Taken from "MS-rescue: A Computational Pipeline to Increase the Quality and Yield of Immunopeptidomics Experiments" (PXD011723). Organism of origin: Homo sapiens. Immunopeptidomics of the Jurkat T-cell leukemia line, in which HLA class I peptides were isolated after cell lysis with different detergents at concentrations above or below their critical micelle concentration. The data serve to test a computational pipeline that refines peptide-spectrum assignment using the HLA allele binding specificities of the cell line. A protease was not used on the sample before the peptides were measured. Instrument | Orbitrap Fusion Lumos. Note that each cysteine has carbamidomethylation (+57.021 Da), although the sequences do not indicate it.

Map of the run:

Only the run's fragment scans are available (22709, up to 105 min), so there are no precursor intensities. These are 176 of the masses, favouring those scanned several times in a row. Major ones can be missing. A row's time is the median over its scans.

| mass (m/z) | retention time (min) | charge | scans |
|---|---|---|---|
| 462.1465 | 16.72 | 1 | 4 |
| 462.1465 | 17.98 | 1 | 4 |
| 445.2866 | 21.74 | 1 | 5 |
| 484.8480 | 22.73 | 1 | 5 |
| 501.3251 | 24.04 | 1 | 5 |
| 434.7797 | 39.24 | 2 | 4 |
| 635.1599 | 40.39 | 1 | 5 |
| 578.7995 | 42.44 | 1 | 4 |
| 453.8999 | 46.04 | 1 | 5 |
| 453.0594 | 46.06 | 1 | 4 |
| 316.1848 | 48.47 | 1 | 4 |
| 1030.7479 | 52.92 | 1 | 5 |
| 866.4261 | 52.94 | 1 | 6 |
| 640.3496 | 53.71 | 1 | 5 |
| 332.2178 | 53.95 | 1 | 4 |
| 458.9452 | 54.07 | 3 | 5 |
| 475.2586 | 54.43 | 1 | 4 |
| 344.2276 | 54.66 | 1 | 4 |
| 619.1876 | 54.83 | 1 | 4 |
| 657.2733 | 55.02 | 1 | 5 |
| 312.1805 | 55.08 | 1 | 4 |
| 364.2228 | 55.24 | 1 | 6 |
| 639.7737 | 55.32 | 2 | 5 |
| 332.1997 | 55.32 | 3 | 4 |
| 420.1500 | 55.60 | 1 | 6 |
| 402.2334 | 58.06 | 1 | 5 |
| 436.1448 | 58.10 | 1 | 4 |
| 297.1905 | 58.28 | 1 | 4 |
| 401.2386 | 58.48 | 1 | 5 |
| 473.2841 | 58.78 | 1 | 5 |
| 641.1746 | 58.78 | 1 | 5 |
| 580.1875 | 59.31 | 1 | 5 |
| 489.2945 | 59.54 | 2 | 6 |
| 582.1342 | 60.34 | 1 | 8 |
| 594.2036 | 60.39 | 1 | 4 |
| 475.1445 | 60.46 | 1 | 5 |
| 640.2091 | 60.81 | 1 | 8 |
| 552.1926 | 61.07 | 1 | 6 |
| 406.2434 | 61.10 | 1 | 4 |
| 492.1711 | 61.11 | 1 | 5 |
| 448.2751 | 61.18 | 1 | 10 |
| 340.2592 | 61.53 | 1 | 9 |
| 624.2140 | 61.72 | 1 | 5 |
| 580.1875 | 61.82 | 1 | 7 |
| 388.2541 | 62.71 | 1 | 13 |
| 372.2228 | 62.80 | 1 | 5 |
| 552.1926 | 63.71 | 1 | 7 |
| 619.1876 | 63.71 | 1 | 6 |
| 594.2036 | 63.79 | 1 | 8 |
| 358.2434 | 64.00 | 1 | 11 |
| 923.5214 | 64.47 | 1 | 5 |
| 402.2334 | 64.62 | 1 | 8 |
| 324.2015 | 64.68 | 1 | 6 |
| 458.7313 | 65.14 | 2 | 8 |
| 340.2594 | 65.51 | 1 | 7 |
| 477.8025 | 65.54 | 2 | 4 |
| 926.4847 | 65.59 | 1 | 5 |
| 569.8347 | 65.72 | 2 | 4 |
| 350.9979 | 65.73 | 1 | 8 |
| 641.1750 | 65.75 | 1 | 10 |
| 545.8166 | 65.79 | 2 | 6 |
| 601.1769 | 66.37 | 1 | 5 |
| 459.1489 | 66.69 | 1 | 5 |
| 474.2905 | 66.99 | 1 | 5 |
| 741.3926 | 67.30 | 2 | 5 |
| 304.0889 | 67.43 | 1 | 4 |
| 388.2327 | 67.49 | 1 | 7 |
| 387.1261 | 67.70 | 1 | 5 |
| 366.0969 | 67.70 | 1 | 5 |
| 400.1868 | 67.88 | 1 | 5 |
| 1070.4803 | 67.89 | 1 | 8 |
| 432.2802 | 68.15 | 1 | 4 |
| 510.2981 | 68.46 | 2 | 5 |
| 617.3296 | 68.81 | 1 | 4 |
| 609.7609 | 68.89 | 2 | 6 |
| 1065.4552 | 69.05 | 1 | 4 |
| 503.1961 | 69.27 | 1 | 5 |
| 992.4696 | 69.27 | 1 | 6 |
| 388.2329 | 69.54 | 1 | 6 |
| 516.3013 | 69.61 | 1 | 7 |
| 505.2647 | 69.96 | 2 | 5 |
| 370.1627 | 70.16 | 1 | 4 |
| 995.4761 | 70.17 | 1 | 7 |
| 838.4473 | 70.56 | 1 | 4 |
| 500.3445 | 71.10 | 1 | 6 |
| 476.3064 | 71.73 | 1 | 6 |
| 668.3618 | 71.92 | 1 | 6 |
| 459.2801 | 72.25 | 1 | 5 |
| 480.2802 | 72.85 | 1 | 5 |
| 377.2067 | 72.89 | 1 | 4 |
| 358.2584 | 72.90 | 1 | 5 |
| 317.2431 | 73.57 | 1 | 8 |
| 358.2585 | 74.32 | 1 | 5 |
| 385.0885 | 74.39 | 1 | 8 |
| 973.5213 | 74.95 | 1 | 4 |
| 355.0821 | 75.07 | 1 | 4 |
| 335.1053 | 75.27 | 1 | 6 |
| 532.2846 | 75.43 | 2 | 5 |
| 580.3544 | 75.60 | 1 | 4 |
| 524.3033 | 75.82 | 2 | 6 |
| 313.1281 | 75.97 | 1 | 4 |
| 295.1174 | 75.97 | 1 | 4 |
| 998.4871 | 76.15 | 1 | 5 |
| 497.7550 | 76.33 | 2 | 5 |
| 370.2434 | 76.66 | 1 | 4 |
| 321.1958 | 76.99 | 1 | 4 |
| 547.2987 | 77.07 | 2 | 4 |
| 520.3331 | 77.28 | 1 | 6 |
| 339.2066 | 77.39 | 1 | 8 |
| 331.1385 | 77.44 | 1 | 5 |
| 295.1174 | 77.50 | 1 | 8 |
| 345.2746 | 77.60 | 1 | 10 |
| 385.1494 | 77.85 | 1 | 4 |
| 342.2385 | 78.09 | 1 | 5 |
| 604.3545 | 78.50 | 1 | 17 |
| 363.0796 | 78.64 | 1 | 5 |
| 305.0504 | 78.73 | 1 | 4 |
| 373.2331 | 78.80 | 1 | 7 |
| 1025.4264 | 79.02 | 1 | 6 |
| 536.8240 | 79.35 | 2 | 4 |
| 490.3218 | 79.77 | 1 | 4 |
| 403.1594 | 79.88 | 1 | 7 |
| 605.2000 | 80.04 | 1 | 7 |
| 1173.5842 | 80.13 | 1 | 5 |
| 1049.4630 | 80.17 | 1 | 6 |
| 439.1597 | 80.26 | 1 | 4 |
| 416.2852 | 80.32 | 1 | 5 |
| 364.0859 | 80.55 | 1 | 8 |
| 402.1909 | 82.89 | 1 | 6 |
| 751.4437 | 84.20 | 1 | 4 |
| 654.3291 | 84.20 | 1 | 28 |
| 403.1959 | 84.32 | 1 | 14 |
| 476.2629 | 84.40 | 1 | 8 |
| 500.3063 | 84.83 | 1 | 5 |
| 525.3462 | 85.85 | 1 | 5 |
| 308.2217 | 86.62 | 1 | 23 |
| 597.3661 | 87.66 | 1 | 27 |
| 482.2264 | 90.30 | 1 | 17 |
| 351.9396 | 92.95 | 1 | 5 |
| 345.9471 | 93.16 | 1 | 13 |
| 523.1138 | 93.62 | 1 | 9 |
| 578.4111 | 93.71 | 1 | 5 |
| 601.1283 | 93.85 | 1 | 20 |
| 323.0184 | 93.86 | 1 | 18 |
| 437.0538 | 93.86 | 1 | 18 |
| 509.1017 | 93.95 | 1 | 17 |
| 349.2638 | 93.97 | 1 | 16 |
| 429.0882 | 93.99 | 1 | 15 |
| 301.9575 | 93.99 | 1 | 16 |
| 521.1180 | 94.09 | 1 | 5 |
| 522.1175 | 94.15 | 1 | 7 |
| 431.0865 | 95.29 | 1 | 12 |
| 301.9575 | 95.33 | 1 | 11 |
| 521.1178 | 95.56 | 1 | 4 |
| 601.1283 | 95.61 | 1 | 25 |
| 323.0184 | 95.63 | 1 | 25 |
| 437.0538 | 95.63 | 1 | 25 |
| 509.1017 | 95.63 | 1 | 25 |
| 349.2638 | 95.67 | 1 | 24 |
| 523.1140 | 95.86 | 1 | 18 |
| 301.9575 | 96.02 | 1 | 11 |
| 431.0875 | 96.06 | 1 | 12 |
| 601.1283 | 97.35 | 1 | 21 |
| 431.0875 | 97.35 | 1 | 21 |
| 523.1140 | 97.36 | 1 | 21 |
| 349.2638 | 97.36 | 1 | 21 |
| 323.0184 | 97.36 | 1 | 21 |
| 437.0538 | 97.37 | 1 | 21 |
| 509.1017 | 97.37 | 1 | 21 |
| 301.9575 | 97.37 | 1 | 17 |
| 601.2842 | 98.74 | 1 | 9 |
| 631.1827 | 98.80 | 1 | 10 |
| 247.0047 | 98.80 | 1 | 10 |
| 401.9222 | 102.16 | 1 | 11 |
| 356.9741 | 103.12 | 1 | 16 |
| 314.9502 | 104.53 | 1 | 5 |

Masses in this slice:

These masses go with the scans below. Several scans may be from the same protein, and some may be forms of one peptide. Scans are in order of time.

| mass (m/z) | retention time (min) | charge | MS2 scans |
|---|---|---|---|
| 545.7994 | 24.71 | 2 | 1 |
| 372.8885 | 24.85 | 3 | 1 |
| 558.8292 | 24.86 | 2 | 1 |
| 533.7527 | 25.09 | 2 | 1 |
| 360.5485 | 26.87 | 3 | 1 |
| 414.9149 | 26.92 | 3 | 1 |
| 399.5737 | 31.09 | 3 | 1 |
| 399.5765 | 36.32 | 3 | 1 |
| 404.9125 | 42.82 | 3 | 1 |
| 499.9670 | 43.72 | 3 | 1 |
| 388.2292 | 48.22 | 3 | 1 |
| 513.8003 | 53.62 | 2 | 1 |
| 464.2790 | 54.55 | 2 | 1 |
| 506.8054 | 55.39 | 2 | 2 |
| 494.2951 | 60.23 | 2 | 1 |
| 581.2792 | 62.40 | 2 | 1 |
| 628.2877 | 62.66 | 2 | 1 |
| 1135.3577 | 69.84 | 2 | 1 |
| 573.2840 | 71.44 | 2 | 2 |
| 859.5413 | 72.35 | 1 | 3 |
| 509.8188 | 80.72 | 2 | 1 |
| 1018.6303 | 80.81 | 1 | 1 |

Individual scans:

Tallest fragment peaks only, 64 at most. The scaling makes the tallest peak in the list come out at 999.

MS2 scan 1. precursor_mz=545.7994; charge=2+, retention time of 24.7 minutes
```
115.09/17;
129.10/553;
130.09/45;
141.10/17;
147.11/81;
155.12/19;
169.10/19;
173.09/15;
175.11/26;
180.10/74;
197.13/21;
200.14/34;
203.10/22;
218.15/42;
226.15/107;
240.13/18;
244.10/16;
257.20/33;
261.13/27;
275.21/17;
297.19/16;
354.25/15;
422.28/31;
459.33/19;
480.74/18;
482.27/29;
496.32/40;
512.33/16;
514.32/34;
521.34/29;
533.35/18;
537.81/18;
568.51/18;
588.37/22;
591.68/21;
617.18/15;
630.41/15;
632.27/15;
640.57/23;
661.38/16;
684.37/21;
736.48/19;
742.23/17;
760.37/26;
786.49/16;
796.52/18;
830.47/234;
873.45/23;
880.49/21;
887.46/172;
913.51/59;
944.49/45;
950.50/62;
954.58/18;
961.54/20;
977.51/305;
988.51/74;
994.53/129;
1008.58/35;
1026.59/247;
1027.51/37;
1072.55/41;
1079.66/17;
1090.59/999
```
Proposed sequence: IM(ox)NQEKLAK
Conf.: firm
Next best: none in contention
Source protein: Transcription factor BTF3 (BTF3, P20290)
Interpreted peaks:
precursor 1090.59
y(1)-H2O 129.10
y(8) 977.51
y(7) 830.47
y(1) 147.11
y(8)-CH4SO 913.51
b(8) 944.49
y(1)-NH3 130.09
y(2) 218.15
y(2)-H2O 200.14
b(2) 261.13
b(6) 760.37
b(7) 873.45
y(5) 588.37
b(8)-CH4SO 880.49
b(2)-CH4SO 197.13
y(4) 459.33
y(8)-NH3²⁺ 480.74
b(5) 632.27

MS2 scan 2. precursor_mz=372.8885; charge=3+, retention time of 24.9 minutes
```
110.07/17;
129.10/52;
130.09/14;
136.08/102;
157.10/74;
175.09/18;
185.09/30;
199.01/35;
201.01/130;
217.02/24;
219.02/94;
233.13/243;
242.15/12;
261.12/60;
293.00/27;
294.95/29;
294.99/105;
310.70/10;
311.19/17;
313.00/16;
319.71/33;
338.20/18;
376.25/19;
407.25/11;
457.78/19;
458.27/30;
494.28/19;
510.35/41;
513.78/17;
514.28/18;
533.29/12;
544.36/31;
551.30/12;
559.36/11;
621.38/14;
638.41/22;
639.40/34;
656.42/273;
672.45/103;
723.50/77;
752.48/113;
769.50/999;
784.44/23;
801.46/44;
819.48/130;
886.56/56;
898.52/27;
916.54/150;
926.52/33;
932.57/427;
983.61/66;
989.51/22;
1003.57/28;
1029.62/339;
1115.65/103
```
Proposed sequence: SPYPKRKQI
Conf.: firm
Next best: none in contention
Source protein: Poly [ADP-ribose] polymerase tankyrase-2 (TNKS2, Q9H2K2)
Interpreted peaks:
y(6) 769.50
y(7) 932.57
y(8) 1029.62
PY-CO internal 233.13
y(6)-NH3 752.48
y(5) 672.45
imm. Y 136.08
a(2) 157.10
PY internal 261.12
PKRK internal 510.35
y(4) 544.36
b(2) 185.09
y(7)-NH3²⁺ 458.27
PKRKQ internal 638.41
y(2)-H2O 242.15

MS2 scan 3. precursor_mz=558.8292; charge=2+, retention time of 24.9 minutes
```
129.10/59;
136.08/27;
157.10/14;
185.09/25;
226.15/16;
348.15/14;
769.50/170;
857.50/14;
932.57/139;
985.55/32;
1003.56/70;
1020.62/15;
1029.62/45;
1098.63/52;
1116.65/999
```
The same neutral mass as scan 2, at another charge and at about the same time. Recurring here: that scan's b(2), y(6), y(7) and y(8).
Proposed sequence: SPYPKRKQI
Conf.: firm
Next best: none in contention
Source protein: Poly [ADP-ribose] polymerase tankyrase-2 (TNKS2, Q9H2K2)
Interpreted peaks:
precursor 1116.65
y(6) 769.50
y(7) 932.57
y(8) 1029.62
b(8) 985.55
imm. Y 136.08
b(2) 185.09
b(3) 348.15
a(2) 157.10
b(7) 857.50

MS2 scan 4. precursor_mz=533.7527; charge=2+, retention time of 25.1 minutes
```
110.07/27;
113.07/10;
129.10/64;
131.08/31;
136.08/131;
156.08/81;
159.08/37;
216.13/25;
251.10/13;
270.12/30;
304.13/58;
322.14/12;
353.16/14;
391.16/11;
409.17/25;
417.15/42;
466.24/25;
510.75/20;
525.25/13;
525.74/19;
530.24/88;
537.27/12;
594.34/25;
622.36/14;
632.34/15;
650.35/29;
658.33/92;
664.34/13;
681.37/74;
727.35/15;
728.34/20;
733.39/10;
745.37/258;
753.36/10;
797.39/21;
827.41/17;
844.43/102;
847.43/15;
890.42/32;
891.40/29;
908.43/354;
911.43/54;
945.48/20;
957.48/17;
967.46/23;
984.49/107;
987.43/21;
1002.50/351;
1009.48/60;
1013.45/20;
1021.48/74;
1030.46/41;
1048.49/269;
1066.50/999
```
Proposed sequence: GTYSKIM(ox)NH
Conf.: firm
Next best: none in contention
Source protein: Rho-associated protein kinase 1 (ROCK1, Q13464)
Interpreted peaks:
precursor 1066.50
y(7) 908.43
y(6) 745.37
imm. Y 136.08
y(7)-CH4SO 844.43
y(5) 658.33
y(4) 530.24
y(1) 156.08
y(6)-CH4SO 681.37
y(8) 1009.48
b(3)-H2O 304.13
b(8) 911.43
y(3) 417.15
b(2) 159.08
y(7)-H2O 890.42
a(2) 131.08
y(2) 270.12
b(6) 650.35
y(7)-NH3 891.40
imm. H 110.07
y(4)-CH4SO 466.24
b(4) 409.17
y(5)-CH4SO 594.34
b(7) 797.39
y(6)-NH3 728.34
y(8)-CH4SO 945.48
b(6)-H2O 632.34
y(6)-H2O 727.35
b(8)-CH4SO 847.43
a(6) 622.36
y(3)-CH4SO 353.16
b(3) 322.14
b(5) 537.27
b(4)-H2O 391.16
b(7)-CH4SO 733.39

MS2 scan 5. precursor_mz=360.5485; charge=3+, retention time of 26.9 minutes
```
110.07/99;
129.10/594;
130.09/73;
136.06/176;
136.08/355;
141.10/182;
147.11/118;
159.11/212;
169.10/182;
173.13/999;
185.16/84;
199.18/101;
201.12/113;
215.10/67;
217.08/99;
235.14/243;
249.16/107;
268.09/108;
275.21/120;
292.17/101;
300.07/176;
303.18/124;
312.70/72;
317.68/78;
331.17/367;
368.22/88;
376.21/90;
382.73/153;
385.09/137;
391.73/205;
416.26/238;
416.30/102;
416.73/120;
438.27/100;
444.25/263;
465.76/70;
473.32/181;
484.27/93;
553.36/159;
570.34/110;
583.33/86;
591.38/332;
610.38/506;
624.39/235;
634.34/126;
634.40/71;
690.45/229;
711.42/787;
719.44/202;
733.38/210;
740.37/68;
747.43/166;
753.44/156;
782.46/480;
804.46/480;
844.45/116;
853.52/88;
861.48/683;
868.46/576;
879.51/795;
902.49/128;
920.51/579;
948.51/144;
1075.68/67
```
Proposed sequence: SLPATHIRGK
Conf.: firm
Next best: none in contention
Source protein: Metastasis-associated protein MTA2 (MTA2, O94776) (or a close relative)
Interpreted peaks:
a(2) 173.13
y(8) 879.51
y(6) 711.42
y(1)-H2O 129.10
y(5) 610.38
y(7) 782.46
y(7)²⁺ 391.73
y(4) 473.32
y(7)-H2O²⁺ 382.73
y(1) 147.11
b(2) 201.12
imm. H 110.07
y(1)-NH3 130.09

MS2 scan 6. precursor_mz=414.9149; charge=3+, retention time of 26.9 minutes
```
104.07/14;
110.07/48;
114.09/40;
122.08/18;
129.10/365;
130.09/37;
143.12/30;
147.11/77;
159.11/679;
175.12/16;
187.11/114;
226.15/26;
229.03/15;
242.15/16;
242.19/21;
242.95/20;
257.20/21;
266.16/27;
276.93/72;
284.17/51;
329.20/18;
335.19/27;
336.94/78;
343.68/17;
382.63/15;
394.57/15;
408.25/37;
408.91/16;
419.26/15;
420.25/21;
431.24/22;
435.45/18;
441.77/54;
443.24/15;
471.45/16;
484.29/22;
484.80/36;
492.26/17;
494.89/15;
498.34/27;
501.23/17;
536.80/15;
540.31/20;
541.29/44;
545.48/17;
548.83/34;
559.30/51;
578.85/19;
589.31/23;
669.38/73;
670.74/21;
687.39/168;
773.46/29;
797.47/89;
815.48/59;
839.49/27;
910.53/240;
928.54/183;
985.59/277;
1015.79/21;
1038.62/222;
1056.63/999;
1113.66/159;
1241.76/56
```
Proposed sequence: SVAGLKKQFHK
Conf.: firm
Next best: none in contention
Source protein: Endophilin-A1 (SH3GL2, Q99962) (or a close relative)
Interpreted peaks:
y(9) 1056.63
a(2) 159.11
y(1)-H2O 129.10
y(8) 985.59
y(5) 687.39
b(2) 187.11
y(1) 147.11
y(6) 815.48
y(4) 559.30
y(2) 284.17
imm. H 110.07
y(4)-H2O 541.29
y(6)²⁺ 408.25
y(1)-NH3 130.09
LKKQ internal 498.34
y(2)-H2O 266.16
y(3) 431.24
LK internal 242.19
KK internal 257.20
y(8)³⁺ 329.20
precursor-H2O³⁺ 408.91
AGL internal 242.15

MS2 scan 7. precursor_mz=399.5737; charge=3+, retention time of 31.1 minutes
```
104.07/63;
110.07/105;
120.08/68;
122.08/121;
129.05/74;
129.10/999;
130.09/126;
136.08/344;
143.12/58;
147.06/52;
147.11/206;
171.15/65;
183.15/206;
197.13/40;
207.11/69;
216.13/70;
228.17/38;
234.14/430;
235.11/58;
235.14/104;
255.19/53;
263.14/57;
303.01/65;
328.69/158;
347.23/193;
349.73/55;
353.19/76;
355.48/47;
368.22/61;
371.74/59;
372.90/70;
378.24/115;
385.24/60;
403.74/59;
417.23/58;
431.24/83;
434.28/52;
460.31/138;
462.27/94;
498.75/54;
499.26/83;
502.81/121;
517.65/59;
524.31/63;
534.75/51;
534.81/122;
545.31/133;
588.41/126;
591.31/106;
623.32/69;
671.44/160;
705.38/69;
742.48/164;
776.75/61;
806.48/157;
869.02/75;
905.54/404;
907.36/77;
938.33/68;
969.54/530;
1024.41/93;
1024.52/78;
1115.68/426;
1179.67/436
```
Proposed sequence: KVYAM(ox)KLLSK
Conf.: firm
Next best: none in contention
Source protein: Rho-associated protein kinase 1 (ROCK1, Q13464) (or a close relative)
Interpreted peaks:
y(1)-H2O 129.10
y(8) 969.54
y(2) 234.14
y(8)-CH4SO 905.54
imm. Y 136.08
y(1) 147.11
y(3) 347.23
y(7)-CH4SO 742.48
y(6)-CH4SO 671.44
y(7) 806.48
y(4) 460.31
b(5)-CH4SO 545.31
y(5) 588.41
y(1)-NH3 130.09
y(9)²⁺ 534.81
y(9)-CH4SO²⁺ 502.81
precursor-CH4SO³⁺ 378.24
b(4) 462.27
y(2)-H2O 216.13
y(6)²⁺ 368.22
y(7)²⁺ 403.74
y(7)-CH4SO²⁺ 371.74
b(7)-NH3²⁺ 417.23
a(4) 434.28
b(2) 228.17

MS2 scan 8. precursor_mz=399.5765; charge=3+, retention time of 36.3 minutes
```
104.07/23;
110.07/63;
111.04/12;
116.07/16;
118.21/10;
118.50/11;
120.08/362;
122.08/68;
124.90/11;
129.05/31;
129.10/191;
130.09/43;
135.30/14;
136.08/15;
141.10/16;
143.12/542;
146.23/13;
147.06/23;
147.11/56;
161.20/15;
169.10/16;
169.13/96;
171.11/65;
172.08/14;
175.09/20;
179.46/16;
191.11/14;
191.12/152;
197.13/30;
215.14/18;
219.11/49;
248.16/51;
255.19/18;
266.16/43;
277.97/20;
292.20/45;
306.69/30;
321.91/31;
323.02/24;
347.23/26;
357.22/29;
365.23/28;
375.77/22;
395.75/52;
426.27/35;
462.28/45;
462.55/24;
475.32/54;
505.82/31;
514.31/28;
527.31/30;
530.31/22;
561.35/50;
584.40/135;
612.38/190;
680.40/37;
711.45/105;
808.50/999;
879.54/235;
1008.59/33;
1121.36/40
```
Proposed sequence: GLFAPVHKVTK
Conf.: firm
Next best: none in contention
Source protein: CAP-Gly domain-containing linker protein 1 (CLIP1, P30622)
Interpreted peaks:
y(7) 808.50
a(2) 143.12
imm. F 120.08
y(8) 879.54
y(1)-H2O 129.10
y(5) 612.38
FA-CO internal 191.12
y(6) 711.45
PV-CO internal 169.13
b(2) 171.11
imm. H 110.07
y(1) 147.11
y(4) 475.32
y(7)-H2O²⁺ 395.75
y(2) 248.16
PVHKV internal 561.35
FA internal 219.11
PVHK internal 462.28
HK internal 266.16
y(1)-NH3 130.09
y(9)-H2O 1008.59
PV internal 197.13
y(5)²⁺ 306.69
VHK internal 365.23
y(3) 347.23
AP-CO internal 141.10
y(2)-NH3²⁺ 116.07
AP internal 169.10

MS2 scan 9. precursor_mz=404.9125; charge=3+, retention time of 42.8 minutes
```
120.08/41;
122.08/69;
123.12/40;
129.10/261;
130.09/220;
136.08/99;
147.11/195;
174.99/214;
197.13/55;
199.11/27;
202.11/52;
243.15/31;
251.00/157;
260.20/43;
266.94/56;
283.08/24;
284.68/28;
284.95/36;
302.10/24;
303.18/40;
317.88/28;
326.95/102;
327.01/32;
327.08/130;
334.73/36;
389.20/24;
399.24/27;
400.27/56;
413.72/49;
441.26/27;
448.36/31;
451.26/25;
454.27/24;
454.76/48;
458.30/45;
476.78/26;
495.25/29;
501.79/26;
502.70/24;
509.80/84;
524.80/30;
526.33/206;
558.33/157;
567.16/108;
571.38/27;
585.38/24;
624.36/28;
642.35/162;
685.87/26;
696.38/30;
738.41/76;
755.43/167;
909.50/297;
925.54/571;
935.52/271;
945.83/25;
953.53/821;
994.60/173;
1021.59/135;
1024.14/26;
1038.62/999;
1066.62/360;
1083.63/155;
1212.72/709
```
Proposed sequence: RTMPRIPTLK
Conf.: firm
Next best: none in contention
Source protein: Cytokine receptor common subunit gamma (IL2RG, P31785)
Interpreted peaks:
a(9) 1038.62
b(8) 953.53
precursor 1212.72
a(8) 925.54
b(9) 1066.62
b(8)-H2O 935.52
y(1)-H2O 129.10
y(1)-NH3 130.09
y(1) 147.11
b(6) 755.43
b(5) 642.35
b(6)-NH3 738.41
y(4) 458.30
y(2) 260.20
b(9)-H2O²⁺ 524.80
PT internal 199.11
y(5) 571.38
precursor-NH3³⁺ 399.24
b(3) 389.20

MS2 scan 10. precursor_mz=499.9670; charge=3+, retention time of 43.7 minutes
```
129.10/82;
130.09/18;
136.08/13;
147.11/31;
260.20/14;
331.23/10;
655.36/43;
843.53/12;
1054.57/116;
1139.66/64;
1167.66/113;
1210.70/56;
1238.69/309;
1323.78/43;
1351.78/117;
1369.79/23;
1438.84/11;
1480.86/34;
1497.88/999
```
Proposed sequence: RVRAGDTLQGIALK
Conf.: good
Next best: none in contention
Source protein: LysM and putative peptidoglycan-binding domain-containing protein 2 (LYSMD2, Q8IV50)
Interpreted peaks:
precursor 1497.88
b(12) 1238.69
b(13) 1351.78
b(10) 1054.57
b(11) 1167.66
y(1)-H2O 129.10
a(11) 1139.66
a(12) 1210.70
b(6) 655.36
y(13)-H2O 1323.78
y(1) 147.11
y(1)-NH3 130.09
y(2) 260.20
y(8) 843.53
y(3) 331.23

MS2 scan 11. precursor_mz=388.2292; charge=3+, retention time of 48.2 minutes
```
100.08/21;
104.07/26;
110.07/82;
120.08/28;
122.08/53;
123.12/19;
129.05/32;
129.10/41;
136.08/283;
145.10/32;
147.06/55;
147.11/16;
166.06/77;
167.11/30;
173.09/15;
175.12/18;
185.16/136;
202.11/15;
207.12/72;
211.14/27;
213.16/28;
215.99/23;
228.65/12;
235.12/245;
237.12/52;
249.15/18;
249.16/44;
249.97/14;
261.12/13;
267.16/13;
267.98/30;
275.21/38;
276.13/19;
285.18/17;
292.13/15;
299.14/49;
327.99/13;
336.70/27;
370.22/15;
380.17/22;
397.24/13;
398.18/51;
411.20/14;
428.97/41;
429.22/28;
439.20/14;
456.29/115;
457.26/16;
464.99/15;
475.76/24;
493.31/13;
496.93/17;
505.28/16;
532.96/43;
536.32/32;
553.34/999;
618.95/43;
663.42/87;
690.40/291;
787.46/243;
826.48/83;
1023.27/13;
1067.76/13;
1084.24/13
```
Proposed sequence: VLYPHPPLAR
Conf.: firm
Next best: none in contention
Source protein: Dystrophia myotonica WD repeat-containing protein (DMWD, Q09019)
Interpreted peaks:
y(5) 553.34
y(6) 690.40
imm. Y 136.08
PH internal 235.12
y(7) 787.46
a(2) 185.16
y(4) 456.29
imm. H 110.07
PH-CO internal 207.12
YPH internal 398.18
y(5)-NH3 536.32
b(2) 213.16
PHPP internal 429.22
PL internal 211.14
y(8)²⁺ 475.76
y(1) 175.12
YP internal 261.12
y(4)²⁺ 228.65

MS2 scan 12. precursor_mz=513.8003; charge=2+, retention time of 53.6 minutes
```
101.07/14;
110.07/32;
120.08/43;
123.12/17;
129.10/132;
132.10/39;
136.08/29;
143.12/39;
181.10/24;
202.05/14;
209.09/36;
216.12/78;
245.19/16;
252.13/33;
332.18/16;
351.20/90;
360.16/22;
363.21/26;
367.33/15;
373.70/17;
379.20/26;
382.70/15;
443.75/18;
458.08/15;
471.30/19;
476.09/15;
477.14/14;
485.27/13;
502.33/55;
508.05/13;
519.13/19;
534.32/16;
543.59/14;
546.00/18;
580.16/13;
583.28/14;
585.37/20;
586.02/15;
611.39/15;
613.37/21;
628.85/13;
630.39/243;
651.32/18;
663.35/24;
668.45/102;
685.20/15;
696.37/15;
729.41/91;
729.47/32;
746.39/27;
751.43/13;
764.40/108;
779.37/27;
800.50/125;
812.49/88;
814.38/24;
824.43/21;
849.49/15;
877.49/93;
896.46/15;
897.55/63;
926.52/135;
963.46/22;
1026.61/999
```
Proposed sequence: EPAVQRTLL
Conf.: firm
Next best: none in contention
Source protein: CD99 antigen (CD99, P14209)
Interpreted peaks:
y(5) 630.39
y(7) 800.50
b(7)-H2O 764.40
b(8)-H2O 877.49
y(8) 897.55
y(4) 502.33
y(1) 132.10
b(2)-H2O 209.09
y(6) 729.47
b(4)-H2O 379.20
b(6)-H2O 663.35
y(5)-NH3 613.37
b(6)-H2O²⁺ 332.18
y(2) 245.19
b(7)-H2O²⁺ 382.70
imm. Q 101.07

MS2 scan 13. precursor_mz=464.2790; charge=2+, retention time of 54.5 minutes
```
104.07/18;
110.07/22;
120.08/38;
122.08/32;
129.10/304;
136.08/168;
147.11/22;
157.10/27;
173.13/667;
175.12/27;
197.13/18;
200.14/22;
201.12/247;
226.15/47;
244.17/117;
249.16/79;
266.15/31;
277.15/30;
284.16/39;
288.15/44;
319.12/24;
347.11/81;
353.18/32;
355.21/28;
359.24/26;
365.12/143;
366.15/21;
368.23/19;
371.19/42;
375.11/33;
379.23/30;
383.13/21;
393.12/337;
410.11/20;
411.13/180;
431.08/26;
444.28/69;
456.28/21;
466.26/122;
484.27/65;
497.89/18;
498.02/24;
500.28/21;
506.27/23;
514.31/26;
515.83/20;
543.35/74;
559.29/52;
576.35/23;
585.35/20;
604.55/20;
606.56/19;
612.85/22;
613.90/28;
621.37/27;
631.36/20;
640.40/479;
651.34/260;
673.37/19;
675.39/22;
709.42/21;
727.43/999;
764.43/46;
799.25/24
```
Proposed sequence: SISPVSLPK
Conf.: firm
Next best: none in contention
Source protein: Rho GTPase-activating protein SYDE2 (SYDE2, Q5VT97)
Interpreted peaks:
y(7) 727.43
a(2) 173.13
y(6) 640.40
y(1)-H2O 129.10
b(2) 201.12
b(5)-H2O 466.26
y(2) 244.17
y(5) 543.35
y(4) 444.28
b(5) 484.27
y(2)-H2O 226.15
b(3) 288.15
SPVS internal 371.19
SPV internal 284.16
SPV-H2O internal 266.15
y(7)-H2O²⁺ 355.21
y(1) 147.11
y(7)-H2O 709.42
PV internal 197.13

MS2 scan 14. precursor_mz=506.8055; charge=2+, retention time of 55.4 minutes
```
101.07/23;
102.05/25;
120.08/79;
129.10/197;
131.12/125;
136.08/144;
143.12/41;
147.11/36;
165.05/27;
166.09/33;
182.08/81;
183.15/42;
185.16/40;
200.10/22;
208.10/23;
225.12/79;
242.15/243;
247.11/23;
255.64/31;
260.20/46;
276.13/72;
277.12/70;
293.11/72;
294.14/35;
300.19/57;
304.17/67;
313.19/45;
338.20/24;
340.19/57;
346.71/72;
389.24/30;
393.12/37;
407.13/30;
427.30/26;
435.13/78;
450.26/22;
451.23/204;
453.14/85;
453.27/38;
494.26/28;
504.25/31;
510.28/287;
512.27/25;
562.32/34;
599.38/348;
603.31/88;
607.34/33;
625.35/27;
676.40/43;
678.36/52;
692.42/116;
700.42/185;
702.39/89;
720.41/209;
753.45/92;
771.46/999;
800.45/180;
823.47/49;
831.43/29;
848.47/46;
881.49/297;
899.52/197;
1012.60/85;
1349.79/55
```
Proposed sequence: IQATPLELK
Conf.: firm
Next best: none in contention
Source protein: NADH dehydrogenase [ubiquinone] 1 alpha subcomplex subunit 9, mitochondrial (NDUFA9, Q16795)
Interpreted peaks:
y(7) 771.46
y(5) 599.38
b(2) 242.15
y(1)-H2O 129.10
y(8) 899.52
y(6) 700.42
y(7)-H2O 753.45
precursor 1012.60
b(2)-NH3 225.12
PLE internal 340.19
y(5)²⁺ 300.19
y(2) 260.20
b(3) 313.19
PLEL internal 453.27
y(1) 147.11
b(6)-NH3 607.34
y(3) 389.24
b(5)-NH3 494.26
imm. E 102.05
imm. Q 101.07
y(8)²⁺ 450.26
QA internal 200.10

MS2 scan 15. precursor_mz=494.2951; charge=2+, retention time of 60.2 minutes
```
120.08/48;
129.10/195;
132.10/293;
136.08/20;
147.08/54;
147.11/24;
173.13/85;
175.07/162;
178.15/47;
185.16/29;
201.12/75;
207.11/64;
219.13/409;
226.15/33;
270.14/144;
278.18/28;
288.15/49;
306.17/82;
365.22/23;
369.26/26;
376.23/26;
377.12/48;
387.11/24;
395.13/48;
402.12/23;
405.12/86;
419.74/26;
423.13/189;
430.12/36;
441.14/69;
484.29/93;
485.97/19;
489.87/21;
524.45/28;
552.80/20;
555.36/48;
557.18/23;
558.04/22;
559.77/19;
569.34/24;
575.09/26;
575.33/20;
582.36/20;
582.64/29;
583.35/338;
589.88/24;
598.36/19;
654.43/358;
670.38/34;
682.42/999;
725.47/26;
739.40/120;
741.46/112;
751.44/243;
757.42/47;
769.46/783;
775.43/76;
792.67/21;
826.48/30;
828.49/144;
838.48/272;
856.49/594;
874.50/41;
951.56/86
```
Proposed sequence: LVRDVVSSL
Conf.: firm
Next best: none in contention
Source protein: Suppressor of SWI4 1 homolog (PPAN, Q9NQ55)
Interpreted peaks:
b(6) 682.42
b(7) 769.46
b(8) 856.49
y(2) 219.13
a(6) 654.43
b(5) 583.35
y(1) 132.10
b(8)-H2O 838.48
b(7)-H2O 751.44
SS internal 175.07
a(8) 828.49
a(7) 741.46
b(4) 484.29
y(3) 306.17
y(7) 775.43
y(2)-H2O 201.12
SS-CO internal 147.08
y(3)-H2O 288.15
a(5) 555.36
y(7)-H2O 757.42
y(8) 874.50
a(2) 185.16
b(3) 369.26
b(7)-H2O²⁺ 376.23
b(8)-H2O²⁺ 419.74

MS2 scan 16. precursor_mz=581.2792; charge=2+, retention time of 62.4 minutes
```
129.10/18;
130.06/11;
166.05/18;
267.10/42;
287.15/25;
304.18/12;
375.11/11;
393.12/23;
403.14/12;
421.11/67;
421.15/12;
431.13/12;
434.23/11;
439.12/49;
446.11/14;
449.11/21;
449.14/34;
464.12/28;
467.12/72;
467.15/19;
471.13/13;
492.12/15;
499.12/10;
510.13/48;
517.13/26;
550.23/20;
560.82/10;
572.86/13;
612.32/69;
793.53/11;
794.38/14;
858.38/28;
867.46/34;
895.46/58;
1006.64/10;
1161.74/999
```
Proposed sequence: FRPPNPWTM(ox)
Conf.: good
Next best: none in contention
Source protein: CCR4-NOT transcription complex subunit 1 (CNOT1, A5YKK6)
Interpreted peaks:
b(5) 612.32
b(7) 895.46
y(2) 267.10
a(7) 867.46
y(7) 858.38
b(2)-NH3 287.15
y(4) 550.23
y(1) 166.05
y(7)-CH4SO 794.38
b(2) 304.18

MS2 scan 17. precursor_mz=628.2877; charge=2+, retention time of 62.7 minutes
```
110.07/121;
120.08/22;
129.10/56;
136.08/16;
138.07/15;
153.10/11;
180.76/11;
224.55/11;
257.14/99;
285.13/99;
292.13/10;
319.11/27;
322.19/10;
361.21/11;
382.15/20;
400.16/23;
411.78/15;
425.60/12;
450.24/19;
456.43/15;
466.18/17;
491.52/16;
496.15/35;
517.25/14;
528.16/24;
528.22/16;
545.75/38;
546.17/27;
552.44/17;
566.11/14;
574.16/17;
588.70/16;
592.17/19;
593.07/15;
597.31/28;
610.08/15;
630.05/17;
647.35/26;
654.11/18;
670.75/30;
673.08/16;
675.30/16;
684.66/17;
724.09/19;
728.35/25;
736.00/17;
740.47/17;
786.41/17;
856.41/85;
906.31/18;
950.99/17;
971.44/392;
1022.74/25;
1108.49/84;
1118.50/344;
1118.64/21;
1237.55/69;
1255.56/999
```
Proposed sequence: HFDQMFQRF
Conf.: firm
Next best: none in contention
Source protein: Polyphosphoinositide phosphatase (FIG4, Q92562)
Interpreted peaks:
precursor 1255.56
y(7) 971.44
y(8) 1118.50
imm. H 110.07
b(2) 285.13
a(2) 257.14
y(6) 856.41
b(8)²⁺ 545.75
y(4) 597.31
y(5) 728.35
b(3) 400.16
imm. F 120.08
b(3)-H2O 382.15
y(3) 450.24
b(4) 528.22
y(2) 322.19

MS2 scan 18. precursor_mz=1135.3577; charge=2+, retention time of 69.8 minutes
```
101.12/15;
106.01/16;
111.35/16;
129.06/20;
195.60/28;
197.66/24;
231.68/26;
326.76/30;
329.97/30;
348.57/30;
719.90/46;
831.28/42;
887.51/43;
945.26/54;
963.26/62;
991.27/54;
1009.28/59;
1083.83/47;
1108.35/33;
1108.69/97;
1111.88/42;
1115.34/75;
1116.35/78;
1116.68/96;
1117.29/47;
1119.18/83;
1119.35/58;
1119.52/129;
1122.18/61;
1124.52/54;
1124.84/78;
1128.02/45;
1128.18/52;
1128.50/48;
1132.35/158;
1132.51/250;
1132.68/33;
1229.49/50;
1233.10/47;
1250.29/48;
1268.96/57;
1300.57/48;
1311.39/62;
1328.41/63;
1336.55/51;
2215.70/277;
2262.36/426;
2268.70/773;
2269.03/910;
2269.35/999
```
Proposed sequence: unknown

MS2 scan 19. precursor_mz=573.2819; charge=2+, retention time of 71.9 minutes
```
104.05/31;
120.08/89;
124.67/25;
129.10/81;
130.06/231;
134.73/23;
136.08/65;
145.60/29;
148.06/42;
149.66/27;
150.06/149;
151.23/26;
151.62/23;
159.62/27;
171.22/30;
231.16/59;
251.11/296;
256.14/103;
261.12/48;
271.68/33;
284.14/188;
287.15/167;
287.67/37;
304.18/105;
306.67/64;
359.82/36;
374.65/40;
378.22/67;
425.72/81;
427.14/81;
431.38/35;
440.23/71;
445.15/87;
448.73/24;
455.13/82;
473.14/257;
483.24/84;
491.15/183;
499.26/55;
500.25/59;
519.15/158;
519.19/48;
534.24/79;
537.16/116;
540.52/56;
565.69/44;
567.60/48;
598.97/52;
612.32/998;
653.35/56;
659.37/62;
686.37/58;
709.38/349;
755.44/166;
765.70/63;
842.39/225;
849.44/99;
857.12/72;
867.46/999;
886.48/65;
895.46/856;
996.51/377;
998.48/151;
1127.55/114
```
Compared with scan 16, the neutral mass is about 15.99 Da lighter. Shared peaks include scan 16's b(2), b(5) and b(7). Moved by the same mass: scan 16's y(1) to 150.06, y(2) to 251.11, y(4) to 534.24, y(7) to 842.39.
Proposed sequence: FRPPNPWTM
Conf.: firm
Next best: none in contention
Source protein: CCR4-NOT transcription complex subunit 1 (CNOT1, A5YKK6)
Interpreted peaks:
a(7) 867.46
b(5) 612.32
b(7) 895.46
b(8) 996.51
b(6) 709.38
y(2) 251.11
y(7) 842.39
PW internal 284.14
b(2)-NH3 287.15
y(8) 998.48
y(1) 150.06
b(2) 304.18
PW-CO internal 256.14
imm. F 120.08
y(4) 534.24
b(5)²⁺ 306.67
imm. M 104.05

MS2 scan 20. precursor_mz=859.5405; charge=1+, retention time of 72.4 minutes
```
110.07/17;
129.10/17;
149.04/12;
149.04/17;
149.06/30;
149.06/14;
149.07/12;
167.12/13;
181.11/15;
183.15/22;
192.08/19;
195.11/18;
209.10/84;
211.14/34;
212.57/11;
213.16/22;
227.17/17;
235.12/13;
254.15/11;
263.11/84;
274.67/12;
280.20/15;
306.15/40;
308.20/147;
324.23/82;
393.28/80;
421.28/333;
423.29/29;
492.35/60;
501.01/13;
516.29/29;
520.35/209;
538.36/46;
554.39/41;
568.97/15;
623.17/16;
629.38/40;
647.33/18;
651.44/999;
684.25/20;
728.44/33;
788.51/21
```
Proposed sequence: AHPPLLVL
Conf.: firm
Next best: none in contention
Source protein: Suppressor of SWI4 1 homolog (PPAN, Q9NQ55)
Interpreted peaks:
y(6) 651.44
PPLL internal 421.28
PPLLV internal 520.35
PPL internal 308.20
b(2) 209.10
PLL internal 324.23
y(5) 554.39
b(3) 306.15
b(6) 629.38
PL internal 211.14
b(7) 728.44
PLLV internal 423.29
b(5) 516.29
PL-CO internal 183.15
y(2)-H2O 213.16
y(7) 788.51
PP internal 195.11
imm. H 110.07
LL internal 227.17
a(2) 181.11
HP internal 235.12
PP-CO internal 167.12

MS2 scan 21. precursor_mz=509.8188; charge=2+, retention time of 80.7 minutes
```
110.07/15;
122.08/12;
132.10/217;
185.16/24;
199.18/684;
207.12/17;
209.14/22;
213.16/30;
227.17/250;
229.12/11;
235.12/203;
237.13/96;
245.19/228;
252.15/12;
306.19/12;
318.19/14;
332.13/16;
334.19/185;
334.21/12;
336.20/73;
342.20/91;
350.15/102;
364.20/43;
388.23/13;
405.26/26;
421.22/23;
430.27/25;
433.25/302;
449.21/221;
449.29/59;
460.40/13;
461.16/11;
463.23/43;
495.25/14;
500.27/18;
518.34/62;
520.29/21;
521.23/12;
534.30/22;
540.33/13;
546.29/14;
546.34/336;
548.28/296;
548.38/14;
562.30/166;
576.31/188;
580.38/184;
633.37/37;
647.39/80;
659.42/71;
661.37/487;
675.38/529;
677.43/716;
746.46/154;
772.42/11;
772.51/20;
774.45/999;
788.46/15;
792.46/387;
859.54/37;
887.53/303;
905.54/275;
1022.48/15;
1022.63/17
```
Proposed sequence: ILDPHVVLL
Conf.: firm
Next best: none in contention
Source protein: Nuclear pore complex protein Nup88 (NUP88, Q99567)
Interpreted peaks:
b(7) 774.45
y(6) 677.43
a(2) 199.18
b(6) 675.38
y(7) 792.46
PHVVL internal 546.34
b(8) 887.53
PHVV internal 433.25
y(8) 905.54
b(2) 227.17
y(2) 245.19
DPHV internal 449.21
y(1) 132.10
PH internal 235.12
b(5) 576.31
PHV internal 334.19
y(5) 580.38
a(7) 746.46
DPH internal 350.15
HV internal 237.13
b(3) 342.20
a(6) 647.39
HVV internal 336.20
HVVL internal 449.29
LDPH internal 463.23
a(8) 859.54
VL internal 213.16
VL-CO internal 185.16
HV-CO internal 209.14
PH-CO internal 207.12
imm. H 110.07
LD internal 229.12

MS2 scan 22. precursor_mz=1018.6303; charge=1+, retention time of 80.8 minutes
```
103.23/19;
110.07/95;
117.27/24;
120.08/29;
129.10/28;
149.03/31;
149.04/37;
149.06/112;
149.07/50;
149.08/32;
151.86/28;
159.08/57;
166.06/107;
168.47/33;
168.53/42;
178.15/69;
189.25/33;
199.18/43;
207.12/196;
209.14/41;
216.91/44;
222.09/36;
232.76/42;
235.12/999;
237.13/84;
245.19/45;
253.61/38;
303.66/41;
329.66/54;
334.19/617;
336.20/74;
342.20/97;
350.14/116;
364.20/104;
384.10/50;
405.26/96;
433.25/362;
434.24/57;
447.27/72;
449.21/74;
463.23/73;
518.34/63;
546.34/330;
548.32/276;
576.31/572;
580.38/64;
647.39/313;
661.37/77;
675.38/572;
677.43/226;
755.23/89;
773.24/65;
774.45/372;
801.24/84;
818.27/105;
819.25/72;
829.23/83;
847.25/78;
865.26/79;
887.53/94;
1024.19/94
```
The same neutral mass as scan 21, at another charge and at about the same time. Shared peaks include that scan's b(3), b(5), b(6), b(7), b(8), y(2), y(5) and y(6).
Proposed sequence: ILDPHVVLL
Conf.: firm
Next best: none in contention
Source protein: Nuclear pore complex protein Nup88 (NUP88, Q99567)
Interpreted peaks:
PHV internal 334.19
b(5) 576.31
b(6) 675.38
b(7) 774.45
PHVV internal 433.25
PHVVL internal 546.34
a(6) 647.39
a(5) 548.32
y(6) 677.43
DPH internal 350.14
b(3) 342.20
imm. H 110.07
b(8) 887.53
HVV internal 336.20
DPHV internal 449.21
LDPH internal 463.23
y(5) 580.38
y(2) 245.19
a(2) 199.18

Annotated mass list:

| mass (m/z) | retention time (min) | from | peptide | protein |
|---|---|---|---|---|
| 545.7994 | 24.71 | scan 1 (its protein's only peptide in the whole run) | IM(ox)NQEKLAK | BTF3 (rests on one peptide) |
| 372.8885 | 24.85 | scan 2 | SPYPKRKQI | TNKS2 |
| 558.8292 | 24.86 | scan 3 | SPYPKRKQI | TNKS2 |
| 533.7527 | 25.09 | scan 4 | GTYSKIM(ox)NH | ROCK1 |
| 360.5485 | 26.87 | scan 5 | SLPATHIRGK | MTA2 (or a close relative) |
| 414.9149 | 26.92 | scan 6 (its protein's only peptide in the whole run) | SVAGLKKQFHK | SH3GL2 (or a close relative) (rests on one peptide) |
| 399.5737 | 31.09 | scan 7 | KVYAM(ox)KLLSK | ROCK1 (or a close relative) |
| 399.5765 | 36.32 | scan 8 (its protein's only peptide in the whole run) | GLFAPVHKVTK | CLIP1 (rests on one peptide) |
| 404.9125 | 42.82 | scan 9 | RTMPRIPTLK | IL2RG |
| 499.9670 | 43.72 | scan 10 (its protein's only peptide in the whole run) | RVRAGDTLQGIALK | LYSMD2 (rests on one peptide) |
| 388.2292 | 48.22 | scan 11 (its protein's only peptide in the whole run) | VLYPHPPLAR | DMWD (rests on one peptide) |
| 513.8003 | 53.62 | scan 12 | EPAVQRTLL | CD99 |
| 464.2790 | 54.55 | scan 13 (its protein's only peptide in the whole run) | SISPVSLPK | SYDE2 (rests on one peptide) |
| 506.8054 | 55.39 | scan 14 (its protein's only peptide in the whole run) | IQATPLELK | NDUFA9 (rests on one peptide) |
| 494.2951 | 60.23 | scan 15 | LVRDVVSSL | PPAN |
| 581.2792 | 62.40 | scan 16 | FRPPNPWTM(ox) | CNOT1 |
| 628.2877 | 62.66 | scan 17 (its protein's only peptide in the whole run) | HFDQMFQRF | FIG4 (rests on one peptide) |
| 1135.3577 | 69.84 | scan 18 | unknown | - |
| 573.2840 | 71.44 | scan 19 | FRPPNPWTM | CNOT1 |
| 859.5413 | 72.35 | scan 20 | AHPPLLVL | PPAN |
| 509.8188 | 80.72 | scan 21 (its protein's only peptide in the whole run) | ILDPHVVLL | NUP88 (rests on one peptide) |
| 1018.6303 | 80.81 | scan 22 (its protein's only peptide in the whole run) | ILDPHVVLL | NUP88 (rests on one peptide) |

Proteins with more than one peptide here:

- Scans 4 and 7: 2 peptides of Rho-associated protein kinase 1 (ROCK1, Q13464). These scans cover residues 100-109 and 285-293 of its 1354 residues. 1 of the peptides could also come from a close relative.
- Scans 15 and 20: 2 peptides of Suppressor of SWI4 1 homolog (PPAN, Q9NQ55). These scans cover residues 117-125 and 136-143 of its 473 residues.